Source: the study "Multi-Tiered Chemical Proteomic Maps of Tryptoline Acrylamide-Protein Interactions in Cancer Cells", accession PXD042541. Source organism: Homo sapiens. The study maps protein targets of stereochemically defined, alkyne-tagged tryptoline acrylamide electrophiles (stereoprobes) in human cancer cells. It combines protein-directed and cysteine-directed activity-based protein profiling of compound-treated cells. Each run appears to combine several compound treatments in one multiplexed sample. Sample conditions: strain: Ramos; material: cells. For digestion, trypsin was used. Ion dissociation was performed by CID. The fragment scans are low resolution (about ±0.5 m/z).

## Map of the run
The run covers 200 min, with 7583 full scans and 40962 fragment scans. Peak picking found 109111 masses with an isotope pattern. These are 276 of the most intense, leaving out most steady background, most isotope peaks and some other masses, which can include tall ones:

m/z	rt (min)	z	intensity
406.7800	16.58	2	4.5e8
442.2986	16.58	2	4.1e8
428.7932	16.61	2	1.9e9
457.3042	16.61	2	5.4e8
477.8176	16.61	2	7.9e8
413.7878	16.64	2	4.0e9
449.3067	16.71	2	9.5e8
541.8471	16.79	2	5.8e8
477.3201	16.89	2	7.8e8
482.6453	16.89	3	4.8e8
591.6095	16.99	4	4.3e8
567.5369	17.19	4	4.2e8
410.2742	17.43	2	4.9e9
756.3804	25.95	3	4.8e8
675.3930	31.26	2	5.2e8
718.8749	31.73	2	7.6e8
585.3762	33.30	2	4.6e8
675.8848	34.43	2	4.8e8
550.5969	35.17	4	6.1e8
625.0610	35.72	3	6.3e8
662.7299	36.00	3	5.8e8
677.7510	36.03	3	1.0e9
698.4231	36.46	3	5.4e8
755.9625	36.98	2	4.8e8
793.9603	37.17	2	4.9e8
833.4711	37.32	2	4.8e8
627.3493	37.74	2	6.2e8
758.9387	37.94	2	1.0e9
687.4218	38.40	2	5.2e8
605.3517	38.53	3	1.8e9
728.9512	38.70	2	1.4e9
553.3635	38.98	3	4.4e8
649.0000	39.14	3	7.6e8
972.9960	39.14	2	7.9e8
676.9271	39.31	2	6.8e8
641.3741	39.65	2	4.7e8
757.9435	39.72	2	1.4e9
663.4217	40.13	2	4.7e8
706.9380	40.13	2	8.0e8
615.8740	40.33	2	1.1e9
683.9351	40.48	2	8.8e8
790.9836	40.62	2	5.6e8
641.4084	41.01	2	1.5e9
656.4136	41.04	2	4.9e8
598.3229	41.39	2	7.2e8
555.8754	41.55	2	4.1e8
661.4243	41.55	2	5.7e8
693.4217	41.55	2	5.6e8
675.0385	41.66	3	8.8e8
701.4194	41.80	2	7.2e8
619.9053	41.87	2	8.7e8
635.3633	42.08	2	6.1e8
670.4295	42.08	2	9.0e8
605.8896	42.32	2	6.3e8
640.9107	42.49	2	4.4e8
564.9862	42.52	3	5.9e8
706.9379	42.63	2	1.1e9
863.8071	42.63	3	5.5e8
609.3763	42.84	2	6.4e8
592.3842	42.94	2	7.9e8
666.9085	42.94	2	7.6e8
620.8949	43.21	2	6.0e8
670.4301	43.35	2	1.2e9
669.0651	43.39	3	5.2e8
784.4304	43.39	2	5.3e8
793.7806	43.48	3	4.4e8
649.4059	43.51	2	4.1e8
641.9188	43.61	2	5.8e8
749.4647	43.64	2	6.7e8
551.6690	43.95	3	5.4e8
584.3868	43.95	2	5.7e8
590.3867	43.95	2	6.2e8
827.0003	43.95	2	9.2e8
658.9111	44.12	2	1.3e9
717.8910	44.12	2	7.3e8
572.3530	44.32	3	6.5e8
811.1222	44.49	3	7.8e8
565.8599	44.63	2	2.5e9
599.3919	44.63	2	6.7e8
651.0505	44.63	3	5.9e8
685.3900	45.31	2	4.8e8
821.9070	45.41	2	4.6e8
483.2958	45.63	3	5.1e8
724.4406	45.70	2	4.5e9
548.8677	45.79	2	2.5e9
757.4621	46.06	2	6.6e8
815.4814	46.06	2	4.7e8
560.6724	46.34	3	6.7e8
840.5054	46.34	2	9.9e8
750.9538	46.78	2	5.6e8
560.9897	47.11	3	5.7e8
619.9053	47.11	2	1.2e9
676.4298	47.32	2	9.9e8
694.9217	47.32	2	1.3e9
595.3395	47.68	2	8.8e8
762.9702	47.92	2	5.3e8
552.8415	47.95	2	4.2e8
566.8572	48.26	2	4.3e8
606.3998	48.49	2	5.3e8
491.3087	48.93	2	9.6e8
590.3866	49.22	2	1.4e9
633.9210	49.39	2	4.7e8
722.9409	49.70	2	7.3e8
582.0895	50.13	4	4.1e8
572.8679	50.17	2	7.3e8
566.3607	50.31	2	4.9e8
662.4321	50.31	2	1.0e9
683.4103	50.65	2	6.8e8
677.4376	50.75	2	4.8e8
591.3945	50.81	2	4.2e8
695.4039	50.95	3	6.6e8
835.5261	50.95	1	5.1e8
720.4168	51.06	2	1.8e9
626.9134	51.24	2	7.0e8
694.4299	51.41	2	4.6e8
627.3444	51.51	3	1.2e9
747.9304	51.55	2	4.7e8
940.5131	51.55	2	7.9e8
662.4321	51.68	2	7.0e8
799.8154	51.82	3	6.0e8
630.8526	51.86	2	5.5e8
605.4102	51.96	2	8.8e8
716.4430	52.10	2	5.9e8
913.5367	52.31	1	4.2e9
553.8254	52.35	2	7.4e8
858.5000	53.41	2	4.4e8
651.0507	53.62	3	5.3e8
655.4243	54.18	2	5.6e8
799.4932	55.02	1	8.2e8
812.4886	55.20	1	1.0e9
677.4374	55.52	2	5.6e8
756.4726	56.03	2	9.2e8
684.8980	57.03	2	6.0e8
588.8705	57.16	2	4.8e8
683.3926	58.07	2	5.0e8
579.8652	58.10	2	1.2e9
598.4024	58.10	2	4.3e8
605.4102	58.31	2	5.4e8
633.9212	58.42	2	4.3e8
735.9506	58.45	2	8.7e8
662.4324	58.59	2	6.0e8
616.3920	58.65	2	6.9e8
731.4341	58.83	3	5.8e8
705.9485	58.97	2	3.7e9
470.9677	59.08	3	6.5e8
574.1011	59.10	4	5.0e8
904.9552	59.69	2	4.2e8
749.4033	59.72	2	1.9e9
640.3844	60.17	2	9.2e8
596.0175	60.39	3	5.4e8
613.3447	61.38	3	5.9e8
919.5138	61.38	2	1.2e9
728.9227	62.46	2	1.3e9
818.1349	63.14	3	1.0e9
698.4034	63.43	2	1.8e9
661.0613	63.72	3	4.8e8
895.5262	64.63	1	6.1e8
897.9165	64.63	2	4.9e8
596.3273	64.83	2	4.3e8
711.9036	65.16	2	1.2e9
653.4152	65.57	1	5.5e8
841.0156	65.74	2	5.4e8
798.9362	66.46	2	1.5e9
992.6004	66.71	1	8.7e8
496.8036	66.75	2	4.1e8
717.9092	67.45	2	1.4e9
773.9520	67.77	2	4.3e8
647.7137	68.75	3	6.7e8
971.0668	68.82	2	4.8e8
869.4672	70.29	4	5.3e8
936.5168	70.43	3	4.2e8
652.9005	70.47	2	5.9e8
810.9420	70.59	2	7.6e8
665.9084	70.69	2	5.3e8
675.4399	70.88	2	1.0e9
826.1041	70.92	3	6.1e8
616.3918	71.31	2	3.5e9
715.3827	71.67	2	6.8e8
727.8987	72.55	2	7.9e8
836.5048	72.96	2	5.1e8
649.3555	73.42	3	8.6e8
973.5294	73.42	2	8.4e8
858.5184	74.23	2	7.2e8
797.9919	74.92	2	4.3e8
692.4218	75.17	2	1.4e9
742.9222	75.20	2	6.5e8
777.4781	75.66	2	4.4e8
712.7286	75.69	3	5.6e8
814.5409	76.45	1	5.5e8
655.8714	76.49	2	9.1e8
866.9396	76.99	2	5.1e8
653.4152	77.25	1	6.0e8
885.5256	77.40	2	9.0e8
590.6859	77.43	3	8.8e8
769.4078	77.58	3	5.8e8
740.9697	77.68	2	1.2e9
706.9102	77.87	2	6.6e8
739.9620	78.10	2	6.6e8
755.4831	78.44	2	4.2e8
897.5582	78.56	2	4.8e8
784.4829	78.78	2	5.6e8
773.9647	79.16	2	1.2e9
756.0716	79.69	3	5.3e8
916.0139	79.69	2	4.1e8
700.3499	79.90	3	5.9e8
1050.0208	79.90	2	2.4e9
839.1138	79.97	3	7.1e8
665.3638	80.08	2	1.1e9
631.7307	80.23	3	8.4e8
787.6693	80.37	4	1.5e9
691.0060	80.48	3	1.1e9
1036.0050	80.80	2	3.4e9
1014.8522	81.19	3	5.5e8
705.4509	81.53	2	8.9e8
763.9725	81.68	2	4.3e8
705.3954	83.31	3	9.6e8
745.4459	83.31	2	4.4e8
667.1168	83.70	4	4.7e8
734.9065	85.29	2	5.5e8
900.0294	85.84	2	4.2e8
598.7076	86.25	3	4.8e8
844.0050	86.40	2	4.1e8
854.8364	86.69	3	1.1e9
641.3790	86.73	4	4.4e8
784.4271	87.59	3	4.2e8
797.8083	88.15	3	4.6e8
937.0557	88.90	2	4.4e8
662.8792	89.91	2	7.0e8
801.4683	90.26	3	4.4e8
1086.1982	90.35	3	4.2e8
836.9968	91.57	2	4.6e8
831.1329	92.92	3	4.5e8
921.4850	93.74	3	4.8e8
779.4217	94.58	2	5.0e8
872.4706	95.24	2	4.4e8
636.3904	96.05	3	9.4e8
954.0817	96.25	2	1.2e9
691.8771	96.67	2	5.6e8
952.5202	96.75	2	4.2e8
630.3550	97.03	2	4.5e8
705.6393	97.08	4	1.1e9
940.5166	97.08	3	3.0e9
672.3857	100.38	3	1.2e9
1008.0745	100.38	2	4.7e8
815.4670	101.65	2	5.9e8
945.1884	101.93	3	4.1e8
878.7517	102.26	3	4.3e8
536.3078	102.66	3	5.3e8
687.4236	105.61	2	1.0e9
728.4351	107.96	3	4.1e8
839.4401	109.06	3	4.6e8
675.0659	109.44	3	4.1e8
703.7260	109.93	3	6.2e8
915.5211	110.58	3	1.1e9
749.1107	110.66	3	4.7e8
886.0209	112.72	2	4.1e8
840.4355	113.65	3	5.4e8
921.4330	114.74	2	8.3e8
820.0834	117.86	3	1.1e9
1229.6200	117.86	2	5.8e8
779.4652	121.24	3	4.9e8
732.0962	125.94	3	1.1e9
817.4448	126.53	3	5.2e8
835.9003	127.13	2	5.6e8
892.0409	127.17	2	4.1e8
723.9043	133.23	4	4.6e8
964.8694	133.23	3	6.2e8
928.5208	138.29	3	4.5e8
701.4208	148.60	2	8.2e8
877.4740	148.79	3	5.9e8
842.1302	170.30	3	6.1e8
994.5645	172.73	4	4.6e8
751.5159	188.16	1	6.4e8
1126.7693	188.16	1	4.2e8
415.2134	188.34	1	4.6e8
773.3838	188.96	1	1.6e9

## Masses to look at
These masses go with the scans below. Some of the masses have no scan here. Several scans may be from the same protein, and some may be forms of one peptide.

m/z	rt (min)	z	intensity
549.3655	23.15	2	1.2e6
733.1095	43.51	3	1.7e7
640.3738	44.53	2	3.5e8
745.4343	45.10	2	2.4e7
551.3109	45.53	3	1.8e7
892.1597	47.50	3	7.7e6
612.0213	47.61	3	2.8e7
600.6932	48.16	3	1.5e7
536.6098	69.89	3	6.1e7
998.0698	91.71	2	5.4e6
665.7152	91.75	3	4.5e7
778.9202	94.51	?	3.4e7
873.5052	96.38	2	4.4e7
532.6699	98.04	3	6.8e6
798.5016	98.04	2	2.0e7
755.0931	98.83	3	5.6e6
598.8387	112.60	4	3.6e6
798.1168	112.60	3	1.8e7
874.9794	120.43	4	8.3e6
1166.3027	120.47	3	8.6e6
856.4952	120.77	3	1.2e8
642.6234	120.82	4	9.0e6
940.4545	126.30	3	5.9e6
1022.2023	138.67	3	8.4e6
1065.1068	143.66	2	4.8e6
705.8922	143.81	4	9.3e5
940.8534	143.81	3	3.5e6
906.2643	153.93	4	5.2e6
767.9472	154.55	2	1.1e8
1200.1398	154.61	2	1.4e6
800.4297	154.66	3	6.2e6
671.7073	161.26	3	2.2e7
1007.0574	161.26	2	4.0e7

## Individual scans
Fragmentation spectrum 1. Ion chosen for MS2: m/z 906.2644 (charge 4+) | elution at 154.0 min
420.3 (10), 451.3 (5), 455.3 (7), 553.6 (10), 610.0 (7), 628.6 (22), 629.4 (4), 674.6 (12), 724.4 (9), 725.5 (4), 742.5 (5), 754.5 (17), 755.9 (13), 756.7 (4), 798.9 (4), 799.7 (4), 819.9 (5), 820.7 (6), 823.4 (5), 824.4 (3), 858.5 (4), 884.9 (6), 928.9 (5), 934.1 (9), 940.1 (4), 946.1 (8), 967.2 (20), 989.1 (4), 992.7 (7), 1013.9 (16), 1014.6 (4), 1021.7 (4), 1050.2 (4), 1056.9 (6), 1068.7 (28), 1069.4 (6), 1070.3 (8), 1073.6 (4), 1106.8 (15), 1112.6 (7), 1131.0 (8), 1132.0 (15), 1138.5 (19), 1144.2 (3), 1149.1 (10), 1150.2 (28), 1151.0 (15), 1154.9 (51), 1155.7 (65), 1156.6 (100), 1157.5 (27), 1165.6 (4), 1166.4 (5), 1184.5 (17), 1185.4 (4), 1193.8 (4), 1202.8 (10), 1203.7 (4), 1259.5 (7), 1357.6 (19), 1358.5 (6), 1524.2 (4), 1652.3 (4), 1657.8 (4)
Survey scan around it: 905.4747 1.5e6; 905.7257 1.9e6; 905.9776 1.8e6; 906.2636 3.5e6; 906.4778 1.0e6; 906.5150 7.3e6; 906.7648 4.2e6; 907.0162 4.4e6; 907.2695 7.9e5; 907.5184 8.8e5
Peptide call: (tmtpro)-DGK(tmtpro)PVIEYQEEELLDK(tmtpro)VYSSVLR, probability 99%
Peak annotations: 724.4 -> y6; 823.4 -> y7; 628.6 -> y8++; 742.5 -> y10++; 798.9 -> y11++; 992.7 -> y14++; 1056.9 -> y15++; 1138.5 -> y16++; 1202.8 -> y17++; 1357.6 -> y20++; 1068.7 -> y22+++; 420.3 -> b1; 455.3 -> b3++; 553.6 -> b5++; 610.0 -> b6++; 674.6 -> b7++; 755.9 -> b8++; 1013.9 -> b12++; 1070.3 -> b13++; 1184.5 -> b15++; 934.1 -> b16+++; 967.2 -> b17+++; 1150.2 -> b22+++; 940.1 -> b11-H2O++; 725.5 -> y6 isotope; 824.4 -> y7 isotope

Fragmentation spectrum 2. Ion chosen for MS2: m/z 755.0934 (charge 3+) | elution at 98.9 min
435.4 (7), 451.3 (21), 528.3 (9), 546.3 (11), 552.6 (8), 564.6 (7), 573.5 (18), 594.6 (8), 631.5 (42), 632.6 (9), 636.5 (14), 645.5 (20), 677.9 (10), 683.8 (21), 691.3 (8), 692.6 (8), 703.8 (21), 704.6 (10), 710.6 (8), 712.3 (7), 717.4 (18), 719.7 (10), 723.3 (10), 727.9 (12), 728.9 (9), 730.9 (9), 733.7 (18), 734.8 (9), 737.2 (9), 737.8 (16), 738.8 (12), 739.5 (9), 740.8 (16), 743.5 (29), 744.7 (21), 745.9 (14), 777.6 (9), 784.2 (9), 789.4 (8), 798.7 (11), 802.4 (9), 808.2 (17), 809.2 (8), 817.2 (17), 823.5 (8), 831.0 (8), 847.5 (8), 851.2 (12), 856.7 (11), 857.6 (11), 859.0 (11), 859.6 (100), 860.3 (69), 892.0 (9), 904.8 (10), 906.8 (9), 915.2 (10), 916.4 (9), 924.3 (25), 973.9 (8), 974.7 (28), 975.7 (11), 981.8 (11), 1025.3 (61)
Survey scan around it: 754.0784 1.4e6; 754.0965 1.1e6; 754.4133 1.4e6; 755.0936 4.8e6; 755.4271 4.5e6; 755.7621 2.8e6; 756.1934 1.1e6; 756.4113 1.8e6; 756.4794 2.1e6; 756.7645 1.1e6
Peptide call: ITSDEPLTK(tmtpro)DDIPVFLR, probability 99%
Peak annotations: 435.4 -> y3; 631.5 -> y5; 859.6 -> y7; 924.3 -> y13++; 981.8 -> y14++; 1025.3 -> y15++; 546.3 -> b5; 857.6 -> b8; 645.5 -> b9++; 817.2 -> b12++; 915.2 -> b14++ or y13-H2O++; 632.6 -> y5 isotope

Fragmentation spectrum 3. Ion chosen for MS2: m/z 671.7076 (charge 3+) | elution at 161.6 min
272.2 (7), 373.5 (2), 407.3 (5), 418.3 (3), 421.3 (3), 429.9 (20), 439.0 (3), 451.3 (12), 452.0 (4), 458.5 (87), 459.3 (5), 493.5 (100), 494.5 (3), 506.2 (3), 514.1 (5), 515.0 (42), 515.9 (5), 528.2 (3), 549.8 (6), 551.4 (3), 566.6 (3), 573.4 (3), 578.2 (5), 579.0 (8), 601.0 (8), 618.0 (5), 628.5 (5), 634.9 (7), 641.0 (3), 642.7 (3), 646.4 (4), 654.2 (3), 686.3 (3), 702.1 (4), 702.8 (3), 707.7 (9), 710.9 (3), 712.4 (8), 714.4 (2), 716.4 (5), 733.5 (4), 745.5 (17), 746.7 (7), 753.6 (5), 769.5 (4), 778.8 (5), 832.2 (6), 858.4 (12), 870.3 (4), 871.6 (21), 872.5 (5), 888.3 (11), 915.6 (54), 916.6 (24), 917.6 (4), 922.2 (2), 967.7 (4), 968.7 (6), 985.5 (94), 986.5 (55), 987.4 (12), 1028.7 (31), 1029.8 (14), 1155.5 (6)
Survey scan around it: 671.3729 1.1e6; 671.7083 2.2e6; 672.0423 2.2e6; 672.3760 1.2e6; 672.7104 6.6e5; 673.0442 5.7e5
Peptide call: (tmtpro)-ILDVIGLPGEEDWPR, probability 99%
Peak annotations: 272.2 -> y2; 573.4 -> y4; 888.3 -> y7; 985.5 -> y8; 493.5 -> y8++; 549.8 -> y9++; 1155.5 -> y10; 578.2 -> y10++; 634.9 -> y11++; 418.3 -> b1; 646.4 -> b3; 745.5 -> b4; 429.9 -> b5++; 915.6 -> b6; 1028.7 -> b7; 515.0 -> b7++; 871.6 -> b13++; 458.5 -> b6++ or y3; 916.6 -> b6 isotope; 986.5 -> y8 isotope; 1029.8 -> b7 isotope

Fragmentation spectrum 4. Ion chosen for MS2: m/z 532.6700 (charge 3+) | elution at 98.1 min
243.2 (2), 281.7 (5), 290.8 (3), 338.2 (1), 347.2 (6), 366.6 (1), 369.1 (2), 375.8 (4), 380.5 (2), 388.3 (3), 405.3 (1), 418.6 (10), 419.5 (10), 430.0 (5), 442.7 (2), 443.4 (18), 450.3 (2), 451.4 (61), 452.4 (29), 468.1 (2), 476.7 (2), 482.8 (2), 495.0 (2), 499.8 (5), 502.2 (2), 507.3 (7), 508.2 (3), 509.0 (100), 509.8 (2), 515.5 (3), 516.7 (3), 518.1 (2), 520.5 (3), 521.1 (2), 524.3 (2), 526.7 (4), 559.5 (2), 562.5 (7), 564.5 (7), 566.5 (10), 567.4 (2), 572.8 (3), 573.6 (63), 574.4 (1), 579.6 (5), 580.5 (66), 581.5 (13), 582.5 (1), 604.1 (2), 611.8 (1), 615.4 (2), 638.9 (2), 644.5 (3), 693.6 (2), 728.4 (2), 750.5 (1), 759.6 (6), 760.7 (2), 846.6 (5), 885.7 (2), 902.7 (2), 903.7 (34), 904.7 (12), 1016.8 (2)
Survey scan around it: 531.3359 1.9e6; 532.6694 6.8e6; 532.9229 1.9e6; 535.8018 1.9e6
Peptide call: (tmtpro)-ILLDSGLEK(tmtpro), probability 99%
Peak annotations: 451.4 -> y1; 580.5 -> y2; 290.8 -> y2++; 375.8 -> y4++; 644.5 -> b3; 759.6 -> b4; 380.5 -> b4++; 846.6 -> b5; 903.7 -> b6; 1016.8 -> b7; 509.0 -> b7++; 573.6 -> b8++; 562.5 -> y2-H2O; 443.4 -> b6-H2O++; 564.5 -> b8-H2O++; 581.5 -> y2 isotope; 760.7 -> b4 isotope; 904.7 -> b6 isotope

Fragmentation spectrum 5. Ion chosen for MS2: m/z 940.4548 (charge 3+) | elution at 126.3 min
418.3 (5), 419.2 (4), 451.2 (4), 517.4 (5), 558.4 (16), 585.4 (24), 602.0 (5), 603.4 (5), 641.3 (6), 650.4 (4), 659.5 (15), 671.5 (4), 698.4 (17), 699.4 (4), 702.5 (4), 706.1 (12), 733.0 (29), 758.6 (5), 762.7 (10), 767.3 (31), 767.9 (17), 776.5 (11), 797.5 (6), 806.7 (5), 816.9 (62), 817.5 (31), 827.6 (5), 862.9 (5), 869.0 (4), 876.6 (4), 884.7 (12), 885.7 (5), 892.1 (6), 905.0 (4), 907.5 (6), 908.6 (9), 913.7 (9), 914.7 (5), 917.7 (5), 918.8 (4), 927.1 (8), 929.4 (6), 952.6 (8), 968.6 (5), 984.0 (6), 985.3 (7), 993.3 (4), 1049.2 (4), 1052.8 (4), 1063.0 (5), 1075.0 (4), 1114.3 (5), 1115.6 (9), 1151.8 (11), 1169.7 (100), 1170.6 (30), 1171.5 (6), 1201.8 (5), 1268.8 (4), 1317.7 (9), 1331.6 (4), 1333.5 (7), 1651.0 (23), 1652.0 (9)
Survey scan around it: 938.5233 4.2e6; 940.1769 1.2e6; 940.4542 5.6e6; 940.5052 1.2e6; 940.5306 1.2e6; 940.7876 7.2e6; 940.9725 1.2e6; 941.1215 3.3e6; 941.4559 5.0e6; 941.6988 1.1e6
Peptide call: (tmtpro)-NLASDFYSDFSVPSTSVGSYESR, probability 99%
Peak annotations: 641.3 -> y5; 698.4 -> y6; 797.5 -> y7; 884.7 -> y8; 1169.7 -> y11; 1268.8 -> y12; 603.4 -> b3; 952.6 -> b6; 1115.6 -> b7; 558.4 -> b7++; 1317.7 -> b9; 659.5 -> b9++; 733.0 -> b10++; 776.5 -> b11++; 1651.0 -> b12; 767.3 -> b11-H2O++; 816.9 -> b12-H2O++; 585.4 -> y11++ or b3-H2O; 699.4 -> y6 isotope; 885.7 -> y8 isotope; 1170.6 -> y11 isotope; 1652.0 -> b12 isotope

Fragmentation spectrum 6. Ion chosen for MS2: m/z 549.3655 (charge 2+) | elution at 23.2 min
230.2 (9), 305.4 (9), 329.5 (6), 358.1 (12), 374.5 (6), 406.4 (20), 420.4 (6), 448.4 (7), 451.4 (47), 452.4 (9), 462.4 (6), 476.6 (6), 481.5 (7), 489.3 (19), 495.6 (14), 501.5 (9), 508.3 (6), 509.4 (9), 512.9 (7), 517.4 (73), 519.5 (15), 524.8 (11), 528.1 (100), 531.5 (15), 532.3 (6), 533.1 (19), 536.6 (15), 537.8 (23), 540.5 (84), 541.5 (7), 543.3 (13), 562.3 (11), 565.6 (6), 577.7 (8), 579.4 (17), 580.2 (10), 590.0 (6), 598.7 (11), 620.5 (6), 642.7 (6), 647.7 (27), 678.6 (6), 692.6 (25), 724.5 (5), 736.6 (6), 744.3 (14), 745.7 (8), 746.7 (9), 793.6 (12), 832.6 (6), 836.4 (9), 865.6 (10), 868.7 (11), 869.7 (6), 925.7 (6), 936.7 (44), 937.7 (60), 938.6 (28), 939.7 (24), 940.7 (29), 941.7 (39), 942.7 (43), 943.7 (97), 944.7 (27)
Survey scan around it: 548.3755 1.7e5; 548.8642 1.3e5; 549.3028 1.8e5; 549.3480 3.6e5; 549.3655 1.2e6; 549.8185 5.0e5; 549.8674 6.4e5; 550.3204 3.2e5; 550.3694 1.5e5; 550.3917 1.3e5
Peptide call: no peptide assigned

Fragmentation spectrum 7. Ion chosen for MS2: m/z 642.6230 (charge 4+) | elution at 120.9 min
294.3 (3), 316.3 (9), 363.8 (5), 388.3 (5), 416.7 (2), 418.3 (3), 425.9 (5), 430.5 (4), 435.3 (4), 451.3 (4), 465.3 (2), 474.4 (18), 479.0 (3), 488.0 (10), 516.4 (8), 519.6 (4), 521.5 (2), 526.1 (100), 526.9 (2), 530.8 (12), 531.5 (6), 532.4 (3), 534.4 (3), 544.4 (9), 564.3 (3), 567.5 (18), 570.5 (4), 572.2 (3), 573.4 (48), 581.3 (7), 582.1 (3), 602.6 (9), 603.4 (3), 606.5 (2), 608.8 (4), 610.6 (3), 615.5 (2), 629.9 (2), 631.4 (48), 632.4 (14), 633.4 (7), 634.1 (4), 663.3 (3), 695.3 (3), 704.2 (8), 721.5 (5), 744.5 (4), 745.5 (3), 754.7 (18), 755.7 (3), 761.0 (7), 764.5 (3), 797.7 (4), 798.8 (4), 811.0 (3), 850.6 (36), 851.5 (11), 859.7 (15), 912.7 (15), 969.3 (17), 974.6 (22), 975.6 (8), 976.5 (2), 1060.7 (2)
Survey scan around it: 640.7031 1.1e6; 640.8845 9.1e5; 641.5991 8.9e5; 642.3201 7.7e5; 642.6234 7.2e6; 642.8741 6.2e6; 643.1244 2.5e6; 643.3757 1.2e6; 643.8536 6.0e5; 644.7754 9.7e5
Relative to scan 2, this peptide measures about 304.20 Da heavier. The peaks in common include scan 2's y3 and y5. Moved by the same mass, divided by the ion's charge: that scan's b5 to 850.6, b9++ to 797.7, b12++ to 969.3.
Peptide call: (tmtpro)-ITSDEPLTK(tmtpro)DDIPVFLR, probability 99%
Peak annotations: 435.3 -> y3; 534.4 -> y4; 631.4 -> y5; 316.3 -> y5++; 744.5 -> y6; 974.6 -> y8; 488.0 -> y8++; 704.2 -> y9++; 754.7 -> y10++; 573.4 -> y12+++; 606.5 -> b3; 721.5 -> b4; 850.6 -> b5; 474.4 -> b6++; 1060.7 -> b7; 797.7 -> b9++; 912.7 -> b11++; 969.3 -> b12++; 859.7 -> y7 or y12++; 632.4 -> y5 isotope; 851.5 -> b5 isotope; 975.6 -> y8 isotope

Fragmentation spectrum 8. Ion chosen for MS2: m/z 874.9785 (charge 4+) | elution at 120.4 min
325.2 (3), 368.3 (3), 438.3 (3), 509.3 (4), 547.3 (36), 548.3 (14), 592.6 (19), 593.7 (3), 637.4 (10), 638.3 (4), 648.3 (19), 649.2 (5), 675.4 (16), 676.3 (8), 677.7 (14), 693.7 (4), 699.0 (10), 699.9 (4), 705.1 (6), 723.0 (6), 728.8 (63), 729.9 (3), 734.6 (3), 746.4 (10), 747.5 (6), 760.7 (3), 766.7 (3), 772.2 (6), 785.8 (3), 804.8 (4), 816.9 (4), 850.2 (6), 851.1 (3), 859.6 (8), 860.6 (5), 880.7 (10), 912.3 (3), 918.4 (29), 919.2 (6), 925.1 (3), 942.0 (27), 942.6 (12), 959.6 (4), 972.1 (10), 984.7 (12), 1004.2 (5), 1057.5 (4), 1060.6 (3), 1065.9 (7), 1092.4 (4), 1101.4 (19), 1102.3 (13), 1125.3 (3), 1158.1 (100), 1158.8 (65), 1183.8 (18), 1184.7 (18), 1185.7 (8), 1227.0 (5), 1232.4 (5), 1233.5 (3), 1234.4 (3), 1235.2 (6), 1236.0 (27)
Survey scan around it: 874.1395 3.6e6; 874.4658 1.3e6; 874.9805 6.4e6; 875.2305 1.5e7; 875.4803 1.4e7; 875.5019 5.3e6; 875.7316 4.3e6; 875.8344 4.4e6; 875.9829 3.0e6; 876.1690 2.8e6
Peptide call: (tmtpro)-K(tmtpro)FQDLLSEENESTALPQVLAQPSTSR, probability 90%
Peak annotations: 547.3 -> y5; 675.4 -> y6; 746.4 -> y7; 859.6 -> y8; 1183.8 -> y11; 592.6 -> y11++; 677.7 -> b6++; 1101.4 -> b14++; 1158.1 -> b15++; 984.7 -> a3; 548.3 -> y5 isotope; 676.3 -> y6 isotope; 747.5 -> y7 isotope; 860.6 -> y8 isotope

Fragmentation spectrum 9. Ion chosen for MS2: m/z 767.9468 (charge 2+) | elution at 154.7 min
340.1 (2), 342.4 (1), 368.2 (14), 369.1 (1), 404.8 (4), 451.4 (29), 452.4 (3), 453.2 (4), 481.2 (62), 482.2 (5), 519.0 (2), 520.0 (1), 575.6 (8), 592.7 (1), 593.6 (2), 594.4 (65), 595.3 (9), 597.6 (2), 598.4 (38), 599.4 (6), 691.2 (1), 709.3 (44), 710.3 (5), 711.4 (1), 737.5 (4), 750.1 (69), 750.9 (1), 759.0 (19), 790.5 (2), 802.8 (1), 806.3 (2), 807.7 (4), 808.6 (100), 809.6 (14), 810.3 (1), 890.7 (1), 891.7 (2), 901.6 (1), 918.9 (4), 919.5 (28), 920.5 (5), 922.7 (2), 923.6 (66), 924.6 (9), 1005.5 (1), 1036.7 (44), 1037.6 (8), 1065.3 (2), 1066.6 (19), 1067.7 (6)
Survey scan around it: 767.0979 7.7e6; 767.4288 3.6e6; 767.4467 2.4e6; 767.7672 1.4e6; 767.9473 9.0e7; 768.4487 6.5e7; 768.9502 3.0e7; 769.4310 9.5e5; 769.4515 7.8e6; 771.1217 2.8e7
Peptide call: no confident match

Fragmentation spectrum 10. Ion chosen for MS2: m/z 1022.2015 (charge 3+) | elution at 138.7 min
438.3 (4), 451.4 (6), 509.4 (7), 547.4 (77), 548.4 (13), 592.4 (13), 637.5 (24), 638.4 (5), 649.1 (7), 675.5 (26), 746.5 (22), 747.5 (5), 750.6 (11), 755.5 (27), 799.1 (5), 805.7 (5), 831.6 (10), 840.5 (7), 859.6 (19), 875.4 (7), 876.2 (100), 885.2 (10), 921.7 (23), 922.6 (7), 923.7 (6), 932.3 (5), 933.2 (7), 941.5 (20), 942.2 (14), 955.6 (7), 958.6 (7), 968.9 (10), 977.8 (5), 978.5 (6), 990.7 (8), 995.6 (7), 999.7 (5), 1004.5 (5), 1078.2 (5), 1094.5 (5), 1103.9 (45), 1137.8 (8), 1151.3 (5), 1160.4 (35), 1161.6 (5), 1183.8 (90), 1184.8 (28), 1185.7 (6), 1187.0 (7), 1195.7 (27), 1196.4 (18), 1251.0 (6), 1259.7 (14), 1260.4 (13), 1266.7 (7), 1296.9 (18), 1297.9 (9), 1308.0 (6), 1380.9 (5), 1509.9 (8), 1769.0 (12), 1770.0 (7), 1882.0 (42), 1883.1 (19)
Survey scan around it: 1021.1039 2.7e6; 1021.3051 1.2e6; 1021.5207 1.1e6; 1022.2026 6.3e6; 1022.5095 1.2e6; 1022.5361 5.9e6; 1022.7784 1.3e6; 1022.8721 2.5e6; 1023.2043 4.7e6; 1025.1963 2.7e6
Compared with scan 8, this peptide measures about 432.30 Da lighter. The peaks in common include that scan's y5, y6, y7, y8, y11 and y11++. Moved by the same mass, divided by the ion's charge: scan 8's b14++ to 885.2 (b13++ here), b15++ to 941.5 (b14++ here).
Peptide call: (tmtpro)-FQDLLSEENESTALPQVLAQPSTSR, probability 99%
Peak annotations: 547.4 -> y5; 675.5 -> y6; 746.5 -> y7; 859.6 -> y8; 958.6 -> y9; 1183.8 -> y11; 592.4 -> y11++; 1296.9 -> y12; 649.1 -> y12++; 921.7 -> b5; 1137.8 -> b7; 1266.7 -> b8; 1380.9 -> b9; 1509.9 -> b10; 755.5 -> b10++; 1769.0 -> b13; 885.2 -> b13++; 1882.0 -> b14; 941.5 -> b14++; 1103.9 -> b17++; 1160.4 -> b18++; 1195.7 -> b19++; 1259.7 -> b20++; 955.6 -> y18-H2O++; 990.7 -> b6-H2O; 840.5 -> b12-H2O++; 876.2 -> b13-H2O++; 1151.3 -> b18-H2O++; 548.4 -> y5 isotope; 747.5 -> y7 isotope; 922.6 -> b5 isotope; 1184.8 -> y11 isotope; 1297.9 -> y12 isotope; 1770.0 -> b13 isotope; 1883.1 -> b14 isotope

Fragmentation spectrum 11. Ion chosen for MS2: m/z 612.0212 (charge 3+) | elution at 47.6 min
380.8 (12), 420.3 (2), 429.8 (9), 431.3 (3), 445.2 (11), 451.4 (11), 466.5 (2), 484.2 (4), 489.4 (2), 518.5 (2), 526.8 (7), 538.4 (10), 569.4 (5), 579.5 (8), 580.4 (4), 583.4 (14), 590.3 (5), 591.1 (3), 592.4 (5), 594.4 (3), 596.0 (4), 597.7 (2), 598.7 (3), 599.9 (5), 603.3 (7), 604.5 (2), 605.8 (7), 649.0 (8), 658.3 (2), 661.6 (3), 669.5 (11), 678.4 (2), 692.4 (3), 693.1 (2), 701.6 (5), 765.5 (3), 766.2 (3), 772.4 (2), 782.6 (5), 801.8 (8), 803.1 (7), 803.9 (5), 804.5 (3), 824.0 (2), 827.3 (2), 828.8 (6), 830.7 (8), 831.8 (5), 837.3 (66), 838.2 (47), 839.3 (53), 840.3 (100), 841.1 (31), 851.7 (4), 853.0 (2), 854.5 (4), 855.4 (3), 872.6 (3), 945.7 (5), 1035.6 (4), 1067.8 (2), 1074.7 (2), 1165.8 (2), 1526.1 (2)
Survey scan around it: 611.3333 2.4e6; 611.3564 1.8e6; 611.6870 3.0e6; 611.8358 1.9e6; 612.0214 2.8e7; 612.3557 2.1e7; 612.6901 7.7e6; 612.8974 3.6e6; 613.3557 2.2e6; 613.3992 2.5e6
Peptide call: (tmtpro)-ALRDEYIMSK(tmtpro), probability 99%
Peak annotations: 451.4 -> y1; 538.4 -> y2; 669.5 -> y3; 782.6 -> y4; 945.7 -> y5; 1074.7 -> y6; 489.4 -> b2; 380.8 -> b4++; 445.2 -> b5++; 526.8 -> b6++; 1165.8 -> b7; 583.4 -> b7++; 649.0 -> b8++; 692.4 -> b9++; 872.6 -> b5-NH3; 1035.6 -> b6-NH3

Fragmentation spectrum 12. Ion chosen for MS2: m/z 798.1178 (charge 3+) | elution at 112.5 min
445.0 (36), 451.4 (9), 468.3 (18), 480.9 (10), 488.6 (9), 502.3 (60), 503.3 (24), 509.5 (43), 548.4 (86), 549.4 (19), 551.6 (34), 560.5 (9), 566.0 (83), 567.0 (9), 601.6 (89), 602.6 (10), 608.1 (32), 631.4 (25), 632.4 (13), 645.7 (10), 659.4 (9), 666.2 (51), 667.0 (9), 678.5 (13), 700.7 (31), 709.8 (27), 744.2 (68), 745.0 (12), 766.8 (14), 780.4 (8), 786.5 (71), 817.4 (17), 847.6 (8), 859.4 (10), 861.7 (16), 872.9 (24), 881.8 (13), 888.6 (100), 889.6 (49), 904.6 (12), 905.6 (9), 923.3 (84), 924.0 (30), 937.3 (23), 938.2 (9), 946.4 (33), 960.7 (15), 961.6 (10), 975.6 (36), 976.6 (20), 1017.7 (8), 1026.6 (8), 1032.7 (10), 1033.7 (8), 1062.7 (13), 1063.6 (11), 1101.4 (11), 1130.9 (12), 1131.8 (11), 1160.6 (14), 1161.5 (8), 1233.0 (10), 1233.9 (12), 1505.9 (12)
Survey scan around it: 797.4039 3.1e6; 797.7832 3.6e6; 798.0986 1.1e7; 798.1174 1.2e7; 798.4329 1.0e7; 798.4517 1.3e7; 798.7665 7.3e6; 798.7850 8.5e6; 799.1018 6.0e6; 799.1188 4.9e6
Peptide call: (tmtpro)-SVNEILGLAESSPNEPK(tmtpro), probability 99%
Peak annotations: 451.4 -> y1; 548.4 -> y2; 888.6 -> y5; 445.0 -> y5++; 975.6 -> y6; 488.6 -> y6++; 1062.7 -> y7; 847.6 -> b5; 960.7 -> b6; 1017.7 -> b7; 509.5 -> b7++; 1130.9 -> b8; 566.0 -> b8++; 601.6 -> b9++; 666.2 -> b10++; 709.8 -> b11++; 923.3 -> b15++; 659.4 -> y3-H2O; 700.7 -> b11-H2O++; 744.2 -> b12-H2O++; 549.4 -> y2 isotope; 889.6 -> y5 isotope; 961.6 -> b6 isotope; 976.6 -> y6 isotope; 1063.6 -> y7 isotope

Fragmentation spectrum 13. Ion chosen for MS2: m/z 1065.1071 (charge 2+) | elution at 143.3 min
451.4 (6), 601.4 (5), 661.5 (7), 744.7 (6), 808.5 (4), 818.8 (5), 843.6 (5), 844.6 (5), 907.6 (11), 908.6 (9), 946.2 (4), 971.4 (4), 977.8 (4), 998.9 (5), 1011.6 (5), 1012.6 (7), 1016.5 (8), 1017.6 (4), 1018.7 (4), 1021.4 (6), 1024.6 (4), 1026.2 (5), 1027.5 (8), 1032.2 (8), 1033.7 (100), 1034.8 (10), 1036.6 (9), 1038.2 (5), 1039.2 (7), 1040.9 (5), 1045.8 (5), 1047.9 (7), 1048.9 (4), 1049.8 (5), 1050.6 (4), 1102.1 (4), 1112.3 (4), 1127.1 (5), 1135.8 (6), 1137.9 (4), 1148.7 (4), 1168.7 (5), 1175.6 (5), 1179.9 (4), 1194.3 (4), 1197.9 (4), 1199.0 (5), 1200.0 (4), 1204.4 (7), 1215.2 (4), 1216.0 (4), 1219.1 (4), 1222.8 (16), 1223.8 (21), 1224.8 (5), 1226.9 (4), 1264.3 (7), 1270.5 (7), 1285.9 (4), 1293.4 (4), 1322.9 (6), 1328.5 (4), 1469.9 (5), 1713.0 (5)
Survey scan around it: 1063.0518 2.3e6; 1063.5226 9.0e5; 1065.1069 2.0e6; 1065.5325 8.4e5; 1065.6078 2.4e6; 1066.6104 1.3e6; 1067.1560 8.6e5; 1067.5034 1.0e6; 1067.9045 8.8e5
Peptide call: (tmtpro)-LSGVM(ox)VPAPIQDLEALR, probability 90%
Peak annotations: 601.4 -> y5; 1222.8 -> y11; 661.5 -> b4; 808.5 -> b5; 907.6 -> b6; 1285.9 -> b10; 1036.6 -> y9-H2O

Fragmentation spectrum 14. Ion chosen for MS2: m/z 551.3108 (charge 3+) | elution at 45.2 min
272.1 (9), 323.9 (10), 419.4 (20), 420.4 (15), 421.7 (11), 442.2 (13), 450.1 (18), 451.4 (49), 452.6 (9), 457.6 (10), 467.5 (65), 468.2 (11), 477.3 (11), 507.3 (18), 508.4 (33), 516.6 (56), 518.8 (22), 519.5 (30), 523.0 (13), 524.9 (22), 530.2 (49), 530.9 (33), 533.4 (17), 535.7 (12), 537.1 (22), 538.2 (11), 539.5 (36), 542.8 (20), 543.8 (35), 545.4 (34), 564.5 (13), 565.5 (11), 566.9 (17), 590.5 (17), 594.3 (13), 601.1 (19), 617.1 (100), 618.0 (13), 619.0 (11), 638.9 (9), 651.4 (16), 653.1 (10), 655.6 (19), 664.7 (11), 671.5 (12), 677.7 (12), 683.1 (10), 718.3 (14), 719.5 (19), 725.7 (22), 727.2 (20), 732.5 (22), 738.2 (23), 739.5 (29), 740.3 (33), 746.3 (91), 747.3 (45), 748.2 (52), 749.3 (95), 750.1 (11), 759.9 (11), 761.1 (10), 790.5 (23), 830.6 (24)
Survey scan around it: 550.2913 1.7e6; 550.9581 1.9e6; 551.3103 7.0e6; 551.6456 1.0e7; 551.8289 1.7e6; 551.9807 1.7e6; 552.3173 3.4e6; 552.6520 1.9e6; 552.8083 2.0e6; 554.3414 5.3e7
Peptide call: (tmtpro)-DGIEALSSRPFR, probability 99%
Peak annotations: 419.4 -> y3; 749.3 -> y6; 467.5 -> y8++; 477.3 -> b2; 719.5 -> b4; 790.5 -> b5; 539.5 -> b8++; 739.5 -> b11++; 617.1 -> y11++ or b9++; 545.4 -> prec-H2O+++

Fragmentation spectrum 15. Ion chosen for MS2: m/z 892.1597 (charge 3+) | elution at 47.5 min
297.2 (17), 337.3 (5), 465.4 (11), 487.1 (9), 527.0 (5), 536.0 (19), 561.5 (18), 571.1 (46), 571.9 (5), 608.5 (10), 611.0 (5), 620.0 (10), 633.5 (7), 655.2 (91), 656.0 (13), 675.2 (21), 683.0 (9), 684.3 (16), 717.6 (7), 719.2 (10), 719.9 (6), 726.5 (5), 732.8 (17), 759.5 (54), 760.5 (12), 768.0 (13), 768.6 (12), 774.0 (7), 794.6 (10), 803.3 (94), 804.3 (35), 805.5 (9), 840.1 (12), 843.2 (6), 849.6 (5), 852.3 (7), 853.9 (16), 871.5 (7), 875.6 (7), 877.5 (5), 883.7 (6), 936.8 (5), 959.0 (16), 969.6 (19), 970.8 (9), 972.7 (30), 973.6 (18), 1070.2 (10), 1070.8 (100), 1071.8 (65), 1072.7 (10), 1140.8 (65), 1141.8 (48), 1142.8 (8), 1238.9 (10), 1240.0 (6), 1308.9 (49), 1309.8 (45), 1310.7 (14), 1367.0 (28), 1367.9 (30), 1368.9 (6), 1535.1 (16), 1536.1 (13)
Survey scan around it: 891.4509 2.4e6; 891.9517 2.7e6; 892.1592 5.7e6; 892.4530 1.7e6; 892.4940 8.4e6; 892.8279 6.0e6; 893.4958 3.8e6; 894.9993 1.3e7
Peptide call: (tmtpro)-QQPTPLTPAQPAPAPAPATTTGTR, probability 90%
Peak annotations: 875.6 -> y9; 972.7 -> y10; 487.1 -> y10++; 1140.8 -> y12; 571.1 -> y12++; 1308.9 -> y14; 655.2 -> y14++; 719.2 -> y15++; 803.3 -> y17++; 853.9 -> y18++; 959.0 -> y20++; 561.5 -> b2; 759.5 -> b4; 969.6 -> b6; 1238.9 -> b9; 620.0 -> b9++; 1367.0 -> b10; 684.3 -> b10++; 732.8 -> b11++; 1535.1 -> b12; 768.0 -> b12++; 852.3 -> b14++; 843.2 -> b14-H2O++; 1070.8 -> b7 or b19++; 760.5 -> b4 isotope; 970.8 -> b6 isotope; 973.6 -> y10 isotope; 1141.8 -> y12 isotope; 1240.0 -> b9 isotope; 1309.8 -> y14 isotope; 1367.9 -> b10 isotope; 1536.1 -> b12 isotope

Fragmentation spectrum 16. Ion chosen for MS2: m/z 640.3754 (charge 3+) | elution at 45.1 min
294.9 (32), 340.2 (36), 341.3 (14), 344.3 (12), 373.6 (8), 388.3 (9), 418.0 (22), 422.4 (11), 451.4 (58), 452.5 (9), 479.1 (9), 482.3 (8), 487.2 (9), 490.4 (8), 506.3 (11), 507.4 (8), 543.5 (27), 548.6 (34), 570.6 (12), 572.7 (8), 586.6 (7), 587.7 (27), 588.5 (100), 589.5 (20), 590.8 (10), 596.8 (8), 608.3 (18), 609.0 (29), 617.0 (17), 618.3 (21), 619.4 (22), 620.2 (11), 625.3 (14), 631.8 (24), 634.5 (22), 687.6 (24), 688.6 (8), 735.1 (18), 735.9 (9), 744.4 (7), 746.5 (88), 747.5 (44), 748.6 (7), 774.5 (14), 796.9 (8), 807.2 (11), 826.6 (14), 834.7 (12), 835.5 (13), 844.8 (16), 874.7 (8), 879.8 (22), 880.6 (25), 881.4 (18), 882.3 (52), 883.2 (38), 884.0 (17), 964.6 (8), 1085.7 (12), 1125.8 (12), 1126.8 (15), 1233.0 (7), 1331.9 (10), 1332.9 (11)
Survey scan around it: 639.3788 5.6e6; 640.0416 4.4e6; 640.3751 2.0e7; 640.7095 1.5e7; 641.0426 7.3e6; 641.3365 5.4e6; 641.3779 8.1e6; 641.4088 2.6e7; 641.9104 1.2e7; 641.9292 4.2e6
Peptide call: (tmtpro)-GQQQPLEFVHK(tmtpro), probability 99%
Peak annotations: 451.4 -> y1; 588.5 -> y2; 294.9 -> y2++; 687.6 -> y3; 344.3 -> y3++; 834.7 -> y4; 418.0 -> y4++; 482.3 -> y5++; 587.7 -> y7++; 490.4 -> b2; 618.3 -> b3; 746.5 -> b4; 422.4 -> b5++; 479.1 -> b6++; 1085.7 -> b7; 543.5 -> b7++; 617.0 -> b8++; 1331.9 -> b9; 735.1 -> b10++; 826.6 -> b5-NH3; 634.5 -> prec-H2O+++; 452.5 -> y1 isotope; 589.5 -> y2 isotope; 688.6 -> y3 isotope; 747.5 -> b4 isotope

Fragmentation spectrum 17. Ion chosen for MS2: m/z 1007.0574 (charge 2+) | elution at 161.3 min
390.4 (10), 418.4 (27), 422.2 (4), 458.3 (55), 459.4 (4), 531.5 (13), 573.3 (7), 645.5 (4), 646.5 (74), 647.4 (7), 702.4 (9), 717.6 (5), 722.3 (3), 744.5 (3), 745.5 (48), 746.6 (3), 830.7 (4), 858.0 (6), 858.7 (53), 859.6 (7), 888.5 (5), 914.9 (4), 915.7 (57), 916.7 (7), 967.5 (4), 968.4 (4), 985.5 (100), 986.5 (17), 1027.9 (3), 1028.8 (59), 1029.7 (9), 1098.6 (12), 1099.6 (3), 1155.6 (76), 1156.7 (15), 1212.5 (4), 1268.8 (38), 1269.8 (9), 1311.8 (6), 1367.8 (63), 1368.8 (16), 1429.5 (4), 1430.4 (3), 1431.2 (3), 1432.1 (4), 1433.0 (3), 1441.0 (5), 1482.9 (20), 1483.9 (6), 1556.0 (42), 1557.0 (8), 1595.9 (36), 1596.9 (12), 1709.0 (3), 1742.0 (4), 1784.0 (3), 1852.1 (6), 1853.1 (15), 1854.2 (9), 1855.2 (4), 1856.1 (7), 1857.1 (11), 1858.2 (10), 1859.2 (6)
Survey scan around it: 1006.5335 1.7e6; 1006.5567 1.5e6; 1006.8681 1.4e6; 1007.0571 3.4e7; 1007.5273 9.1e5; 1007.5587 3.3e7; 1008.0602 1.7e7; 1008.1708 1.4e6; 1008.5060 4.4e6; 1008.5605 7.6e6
Same neutral mass as scan 3, in a different charge state and at about the same time. The peaks in common include that scan's b3, b4, b6, b7, y4, y7, y8 and y10.
Peptide call: (tmtpro)-ILDVIGLPGEEDWPR, probability 99%
Peak annotations: 458.3 -> y3; 573.3 -> y4; 702.4 -> y5; 888.5 -> y7; 985.5 -> y8; 1098.6 -> y9; 1155.6 -> y10; 1268.8 -> y11; 1367.8 -> y12; 1482.9 -> y13; 1595.9 -> y14; 418.4 -> b1; 531.5 -> b2; 646.5 -> b3; 745.5 -> b4; 858.7 -> b5; 915.7 -> b6; 1028.8 -> b7; 1311.8 -> b10; 1441.0 -> b11; 1556.0 -> b12; 1742.0 -> b13; 967.5 -> y8-H2O; 968.4 -> y8-NH3; 390.4 -> a1; 717.6 -> a4; 830.7 -> a5; 459.4 -> y3 isotope; 647.4 -> b3 isotope; 746.6 -> b4 isotope; 859.6 -> b5 isotope; 916.7 -> b6 isotope; 986.5 -> y8 isotope; 1029.7 -> b7 isotope; 1099.6 -> y9 isotope; 1156.7 -> y10 isotope; 1269.8 -> y11 isotope; 1368.8 -> y12 isotope; 1483.9 -> y13 isotope; 1557.0 -> b12 isotope; 1596.9 -> y14 isotope

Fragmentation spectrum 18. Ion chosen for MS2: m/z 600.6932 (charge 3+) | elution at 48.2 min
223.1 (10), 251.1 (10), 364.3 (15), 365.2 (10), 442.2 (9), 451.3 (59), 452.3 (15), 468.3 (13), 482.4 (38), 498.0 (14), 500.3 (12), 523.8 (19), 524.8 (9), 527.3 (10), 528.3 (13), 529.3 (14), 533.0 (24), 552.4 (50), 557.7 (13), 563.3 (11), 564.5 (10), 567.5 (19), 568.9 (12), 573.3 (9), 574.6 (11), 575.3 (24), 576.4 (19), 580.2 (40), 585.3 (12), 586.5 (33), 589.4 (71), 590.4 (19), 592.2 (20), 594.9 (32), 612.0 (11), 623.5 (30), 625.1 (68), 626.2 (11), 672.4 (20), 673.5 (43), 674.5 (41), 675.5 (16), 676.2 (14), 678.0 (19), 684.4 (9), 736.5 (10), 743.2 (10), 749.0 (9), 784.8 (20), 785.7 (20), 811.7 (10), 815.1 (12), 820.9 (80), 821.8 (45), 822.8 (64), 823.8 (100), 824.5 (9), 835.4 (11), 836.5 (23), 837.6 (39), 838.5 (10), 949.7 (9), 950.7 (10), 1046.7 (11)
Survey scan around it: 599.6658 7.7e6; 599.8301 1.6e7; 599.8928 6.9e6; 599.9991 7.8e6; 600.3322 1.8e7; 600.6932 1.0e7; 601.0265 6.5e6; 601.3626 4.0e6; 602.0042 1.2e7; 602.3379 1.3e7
Peptide call: (tmtpro)-RLEMETLATK(tmtpro), probability 99%
Peak annotations: 451.3 -> y1; 552.4 -> y2; 623.5 -> y3; 736.5 -> y4; 837.6 -> y5; 574.6 -> b2; 482.4 -> b5++; 533.0 -> b6++; 589.4 -> b7++; 625.1 -> b8++; 594.9 -> prec-H2O+++; 452.3 -> y1 isotope; 838.5 -> y5 isotope

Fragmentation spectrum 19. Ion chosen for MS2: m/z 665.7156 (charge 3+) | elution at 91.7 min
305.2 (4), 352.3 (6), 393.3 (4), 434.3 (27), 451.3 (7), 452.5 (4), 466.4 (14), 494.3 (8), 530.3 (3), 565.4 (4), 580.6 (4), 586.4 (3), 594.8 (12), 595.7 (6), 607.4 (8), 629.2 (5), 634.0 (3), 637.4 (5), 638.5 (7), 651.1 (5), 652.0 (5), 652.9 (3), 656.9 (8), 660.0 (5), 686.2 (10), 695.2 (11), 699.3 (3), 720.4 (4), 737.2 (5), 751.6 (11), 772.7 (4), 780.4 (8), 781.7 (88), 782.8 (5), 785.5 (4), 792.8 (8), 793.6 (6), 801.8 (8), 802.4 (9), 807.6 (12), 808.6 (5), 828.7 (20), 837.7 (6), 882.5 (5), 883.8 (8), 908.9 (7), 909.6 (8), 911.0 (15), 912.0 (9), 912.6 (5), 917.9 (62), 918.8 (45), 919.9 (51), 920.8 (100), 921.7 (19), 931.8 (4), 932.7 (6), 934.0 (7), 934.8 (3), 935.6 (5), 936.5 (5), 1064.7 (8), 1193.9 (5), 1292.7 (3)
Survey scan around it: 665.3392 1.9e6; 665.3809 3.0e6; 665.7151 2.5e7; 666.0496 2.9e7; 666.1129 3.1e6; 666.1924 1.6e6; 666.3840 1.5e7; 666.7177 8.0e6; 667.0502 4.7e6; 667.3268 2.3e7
Peptide call: (tmtpro)-ELRVEQESLLTAFR, probability 99%
Peak annotations: 393.3 -> y3; 494.3 -> y4; 607.4 -> y5; 720.4 -> y6; 807.6 -> y7; 936.5 -> y8; 1064.7 -> y9; 1292.7 -> y11; 781.7 -> y13++; 434.3 -> b1; 466.4 -> b5++; 594.8 -> b7++; 695.2 -> b9++; 751.6 -> b10++; 837.7 -> b12++; 911.0 -> b13++; 305.2 -> y2-NH3; 785.5 -> b4-NH3; 686.2 -> b9-H2O++; 828.7 -> b12-H2O++; 802.4 -> b4 or b11++; 808.6 -> y7 isotope

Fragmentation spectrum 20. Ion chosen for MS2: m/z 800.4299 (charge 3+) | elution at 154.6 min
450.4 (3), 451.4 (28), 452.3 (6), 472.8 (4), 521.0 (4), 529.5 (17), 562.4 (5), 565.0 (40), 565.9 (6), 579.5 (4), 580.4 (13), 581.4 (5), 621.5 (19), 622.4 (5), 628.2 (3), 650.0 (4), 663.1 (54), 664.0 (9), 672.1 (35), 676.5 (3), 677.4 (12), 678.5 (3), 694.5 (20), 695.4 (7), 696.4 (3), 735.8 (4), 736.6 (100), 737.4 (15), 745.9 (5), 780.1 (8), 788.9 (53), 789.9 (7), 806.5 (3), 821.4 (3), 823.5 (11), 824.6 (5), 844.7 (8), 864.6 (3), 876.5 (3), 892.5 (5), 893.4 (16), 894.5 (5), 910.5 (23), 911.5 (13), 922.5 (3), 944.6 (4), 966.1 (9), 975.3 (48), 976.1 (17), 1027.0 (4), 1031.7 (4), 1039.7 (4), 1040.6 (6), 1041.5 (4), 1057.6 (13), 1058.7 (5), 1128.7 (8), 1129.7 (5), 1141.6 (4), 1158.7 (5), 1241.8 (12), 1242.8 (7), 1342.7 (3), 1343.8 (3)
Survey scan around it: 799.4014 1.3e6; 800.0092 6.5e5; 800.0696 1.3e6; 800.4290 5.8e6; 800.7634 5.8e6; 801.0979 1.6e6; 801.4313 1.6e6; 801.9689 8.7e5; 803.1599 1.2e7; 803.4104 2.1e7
Peptide call: (tmtpro)-FSEEFLALTFSENEK(tmtpro), probability 99%
Peak annotations: 451.4 -> y1; 580.4 -> y2; 694.5 -> y3; 823.5 -> y4; 910.5 -> y5; 1158.7 -> y7; 944.6 -> b5; 1128.7 -> b7; 565.0 -> b7++; 1241.8 -> b8; 621.5 -> b8++; 788.9 -> b11++; 975.3 -> b14++; 562.4 -> y2-H2O; 676.5 -> y3-H2O; 677.4 -> y3-NH3; 806.5 -> y4-NH3; 892.5 -> y5-H2O; 893.4 -> y5-NH3; 1141.6 -> y7-NH3; 736.6 -> b10-H2O++; 780.1 -> b11-H2O++; 844.7 -> b12-H2O++; 529.5 -> y6++ or b6++; 663.1 -> b9-H2O++ or y9-H2O++; 672.1 -> b9++ or y9++; 966.1 -> b14-H2O++ or y14-NH3++; 1057.6 -> y6 or b6; 581.4 -> y2 isotope; 678.5 -> y3-NH3 isotope; 695.4 -> y3 isotope; 824.6 -> y4 isotope; 894.5 -> y5-NH3 isotope; 911.5 -> y5 isotope; 1129.7 -> b7 isotope; 1242.8 -> b8 isotope

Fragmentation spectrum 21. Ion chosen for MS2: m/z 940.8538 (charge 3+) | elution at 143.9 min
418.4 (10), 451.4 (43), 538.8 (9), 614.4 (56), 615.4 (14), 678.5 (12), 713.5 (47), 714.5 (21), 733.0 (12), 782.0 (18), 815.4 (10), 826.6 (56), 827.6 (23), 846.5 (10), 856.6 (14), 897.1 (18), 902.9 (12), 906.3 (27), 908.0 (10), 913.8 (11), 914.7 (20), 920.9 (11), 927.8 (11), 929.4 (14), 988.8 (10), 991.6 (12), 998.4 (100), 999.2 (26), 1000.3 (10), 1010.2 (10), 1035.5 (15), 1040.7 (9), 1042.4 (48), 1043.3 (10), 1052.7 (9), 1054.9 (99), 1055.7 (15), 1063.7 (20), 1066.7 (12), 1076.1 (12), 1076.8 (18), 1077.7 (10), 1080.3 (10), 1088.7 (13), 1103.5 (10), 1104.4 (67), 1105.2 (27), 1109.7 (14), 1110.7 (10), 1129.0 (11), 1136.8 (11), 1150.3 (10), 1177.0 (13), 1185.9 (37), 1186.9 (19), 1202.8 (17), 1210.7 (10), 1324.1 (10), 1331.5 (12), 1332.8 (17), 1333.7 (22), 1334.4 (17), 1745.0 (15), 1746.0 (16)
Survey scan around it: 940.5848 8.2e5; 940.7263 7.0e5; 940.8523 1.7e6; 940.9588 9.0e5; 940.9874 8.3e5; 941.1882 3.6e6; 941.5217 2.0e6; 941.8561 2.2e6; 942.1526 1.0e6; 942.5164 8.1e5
Peptide call: (tmtpro)-IFVNTDDTYEELHLIVYK(tmtpro), probability 99%
Peak annotations: 451.4 -> y1; 614.4 -> y2; 713.5 -> y3; 826.6 -> y4; 1076.8 -> y6; 856.6 -> y11++; 1129.0 -> y16++; 418.4 -> b1; 1109.7 -> b7; 1210.7 -> b8; 1745.0 -> b12; 998.4 -> b14++; 1054.9 -> b15++; 1104.4 -> b16++; 1185.9 -> b17++; 678.5 -> b9-H2O++; 615.4 -> y2 isotope; 714.5 -> y3 isotope; 827.6 -> y4 isotope; 1077.7 -> y6 isotope; 1110.7 -> b7 isotope; 1746.0 -> b12 isotope

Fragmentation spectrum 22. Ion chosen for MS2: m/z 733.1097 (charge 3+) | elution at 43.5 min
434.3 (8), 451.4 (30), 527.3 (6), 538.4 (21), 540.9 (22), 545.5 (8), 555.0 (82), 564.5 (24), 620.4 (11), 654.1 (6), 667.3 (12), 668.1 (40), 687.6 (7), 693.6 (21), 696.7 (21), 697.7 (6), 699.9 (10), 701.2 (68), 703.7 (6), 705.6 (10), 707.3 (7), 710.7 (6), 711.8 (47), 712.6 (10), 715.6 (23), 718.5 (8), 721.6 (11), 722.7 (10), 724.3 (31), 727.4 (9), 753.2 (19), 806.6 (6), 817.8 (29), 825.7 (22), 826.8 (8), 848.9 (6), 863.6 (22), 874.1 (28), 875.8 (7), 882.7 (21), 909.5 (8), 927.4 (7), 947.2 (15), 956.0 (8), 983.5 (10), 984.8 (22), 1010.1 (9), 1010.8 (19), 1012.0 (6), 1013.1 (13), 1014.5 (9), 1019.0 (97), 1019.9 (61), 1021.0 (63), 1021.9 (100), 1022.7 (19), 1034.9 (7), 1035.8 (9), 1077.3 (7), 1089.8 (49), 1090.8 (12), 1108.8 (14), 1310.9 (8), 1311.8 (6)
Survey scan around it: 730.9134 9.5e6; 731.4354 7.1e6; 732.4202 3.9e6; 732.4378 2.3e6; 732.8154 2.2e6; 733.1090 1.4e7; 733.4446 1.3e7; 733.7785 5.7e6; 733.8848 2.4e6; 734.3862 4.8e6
Peptide call: (tmtpro)-ENK(tmtpro)QPEGLELK(tmtpro), probability 99%
Peak annotations: 451.4 -> y1; 564.5 -> y2; 693.6 -> y3; 806.6 -> y4; 863.6 -> y5; 1089.8 -> y7; 545.5 -> y7++; 825.7 -> y9++; 882.7 -> y10++; 434.3 -> b1; 1108.8 -> b4; 555.0 -> b4++; 668.1 -> b6++; 696.7 -> b7++; 753.2 -> b8++; 817.8 -> b9++; 687.6 -> b7-H2O++; 727.4 -> prec-H2O+++; 1090.8 -> y7 isotope

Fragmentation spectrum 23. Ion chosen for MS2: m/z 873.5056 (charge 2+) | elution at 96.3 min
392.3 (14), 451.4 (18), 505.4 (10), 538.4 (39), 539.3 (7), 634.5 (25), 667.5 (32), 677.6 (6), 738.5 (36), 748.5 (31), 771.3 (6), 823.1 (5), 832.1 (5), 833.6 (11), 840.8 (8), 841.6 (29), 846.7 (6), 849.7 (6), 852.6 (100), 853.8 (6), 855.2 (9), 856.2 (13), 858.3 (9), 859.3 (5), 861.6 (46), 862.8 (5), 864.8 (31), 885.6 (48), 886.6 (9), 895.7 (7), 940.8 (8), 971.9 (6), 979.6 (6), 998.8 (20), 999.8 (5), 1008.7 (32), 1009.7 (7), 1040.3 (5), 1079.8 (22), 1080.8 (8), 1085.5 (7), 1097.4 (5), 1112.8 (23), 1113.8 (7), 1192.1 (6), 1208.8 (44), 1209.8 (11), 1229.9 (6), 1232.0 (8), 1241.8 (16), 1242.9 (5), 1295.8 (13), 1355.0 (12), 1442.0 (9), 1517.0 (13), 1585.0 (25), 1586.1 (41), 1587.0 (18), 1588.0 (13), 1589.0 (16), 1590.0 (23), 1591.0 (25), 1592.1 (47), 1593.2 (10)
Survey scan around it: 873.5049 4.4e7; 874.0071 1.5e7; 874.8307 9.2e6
Peptide call: (tmtpro)-SLENIFAESK(tmtpro), probability 99%
Peak annotations: 451.4 -> y1; 538.4 -> y2; 667.5 -> y3; 738.5 -> y4; 885.6 -> y5; 998.8 -> y6; 1112.8 -> y7; 1241.8 -> y8; 1355.0 -> y9; 392.3 -> b1; 505.4 -> b2; 634.5 -> b3; 748.5 -> b4; 861.6 -> b5; 1008.7 -> b6; 1079.8 -> b7; 1208.8 -> b8; 1295.8 -> b9; 833.6 -> a5; 864.8 -> prec-H2O++; 539.3 -> y2 isotope; 886.6 -> y5 isotope; 999.8 -> y6 isotope; 1009.7 -> b6 isotope; 1080.8 -> b7 isotope; 1113.8 -> y7 isotope; 1209.8 -> b8 isotope; 1242.9 -> y8 isotope

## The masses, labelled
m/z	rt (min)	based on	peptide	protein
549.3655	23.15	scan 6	not assigned	-
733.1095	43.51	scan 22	(tmtpro)-ENK(tmtpro)QPEGLELK(tmtpro)	CAAP1
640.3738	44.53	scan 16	(tmtpro)-GQQQPLEFVHK(tmtpro)	ZDBF2
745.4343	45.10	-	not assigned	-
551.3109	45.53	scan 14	(tmtpro)-DGIEALSSRPFR	USP24
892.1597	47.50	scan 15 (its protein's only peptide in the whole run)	(tmtpro)-QQPTPLTPAQPAPAPAPATTTGTR	CABIN1 (rests on one peptide)
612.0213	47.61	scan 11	(tmtpro)-ALRDEYIMSK(tmtpro)	CHEK2
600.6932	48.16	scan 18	(tmtpro)-RLEMETLATK(tmtpro)	KIF14
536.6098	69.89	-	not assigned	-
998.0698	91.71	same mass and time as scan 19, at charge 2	(tmtpro)-ELRVEQESLLTAFR	ATXN10
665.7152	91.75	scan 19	(tmtpro)-ELRVEQESLLTAFR	ATXN10
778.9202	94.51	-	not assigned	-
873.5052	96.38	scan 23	(tmtpro)-SLENIFAESK(tmtpro)	KIF14
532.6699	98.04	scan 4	(tmtpro)-ILLDSGLEK(tmtpro)	KIF14
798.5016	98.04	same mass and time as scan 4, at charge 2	(tmtpro)-ILLDSGLEK(tmtpro)	KIF14
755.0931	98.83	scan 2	ITSDEPLTK(tmtpro)DDIPVFLR	ATXN10
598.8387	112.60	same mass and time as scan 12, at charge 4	(tmtpro)-SVNEILGLAESSPNEPK(tmtpro)	CAAP1
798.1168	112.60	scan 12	(tmtpro)-SVNEILGLAESSPNEPK(tmtpro)	CAAP1
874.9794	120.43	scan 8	(tmtpro)-K(tmtpro)FQDLLSEENESTALPQVLAQPSTSR	CHEK2
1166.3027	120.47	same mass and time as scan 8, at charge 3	(tmtpro)-K(tmtpro)FQDLLSEENESTALPQVLAQPSTSR	CHEK2
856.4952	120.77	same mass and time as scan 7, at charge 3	(tmtpro)-ITSDEPLTK(tmtpro)DDIPVFLR	ATXN10
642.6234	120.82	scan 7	(tmtpro)-ITSDEPLTK(tmtpro)DDIPVFLR	ATXN10
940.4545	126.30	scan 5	(tmtpro)-NLASDFYSDFSVPSTSVGSYESR	KIF14
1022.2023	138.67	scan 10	(tmtpro)-FQDLLSEENESTALPQVLAQPSTSR	CHEK2
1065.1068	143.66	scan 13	(tmtpro)-LSGVM(ox)VPAPIQDLEALR	ATXN10
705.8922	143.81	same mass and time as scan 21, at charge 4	(tmtpro)-IFVNTDDTYEELHLIVYK(tmtpro)	CCZ1
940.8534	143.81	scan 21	(tmtpro)-IFVNTDDTYEELHLIVYK(tmtpro)	CCZ1
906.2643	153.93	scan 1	(tmtpro)-DGK(tmtpro)PVIEYQEEELLDK(tmtpro)VYSSVLR	CCZ1
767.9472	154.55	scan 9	not assigned	-
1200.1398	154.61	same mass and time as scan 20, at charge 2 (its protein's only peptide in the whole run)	(tmtpro)-FSEEFLALTFSENEK(tmtpro)	RSBN1 (rests on one peptide)
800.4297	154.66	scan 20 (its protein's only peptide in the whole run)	(tmtpro)-FSEEFLALTFSENEK(tmtpro)	RSBN1 (rests on one peptide)
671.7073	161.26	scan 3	(tmtpro)-ILDVIGLPGEEDWPR	CDK6
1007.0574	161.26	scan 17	(tmtpro)-ILDVIGLPGEEDWPR	CDK6

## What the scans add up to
- Scans 1 and 21: 2 peptides of Vacuolar fusion protein CCZ1 homolog (CCZ1, P86791). These scans cover residues 117-139 and 301-318 of its 482 residues.
- Scans 2, 7, 13 and 19: 3 peptides of Ataxin-10 (ATXN10, Q9UBB4). These scans cover residues 11-27, 120-133 and 254-270 of its 475 residues.
- Scans 4, 5, 18 and 23: 4 peptides of Kinesin-like protein KIF14 (KIF14, Q15058). These scans cover residues 1028-1037, 1427-1435, 1466-1475 and 1540-1562 of its 1648 residues.
- Scans 8, 10 and 11: 3 peptides of Serine/threonine-protein kinase Chk2 (CHEK2, O96017). These scans cover residues 215-224 and 494-519 of its 543 residues.
- Scans 12 and 22: 2 peptides of Caspase activity and apoptosis inhibitor 1 (CAAP1, Q9H8G2). These scans cover residues 235-245 and 301-317 of its 361 residues.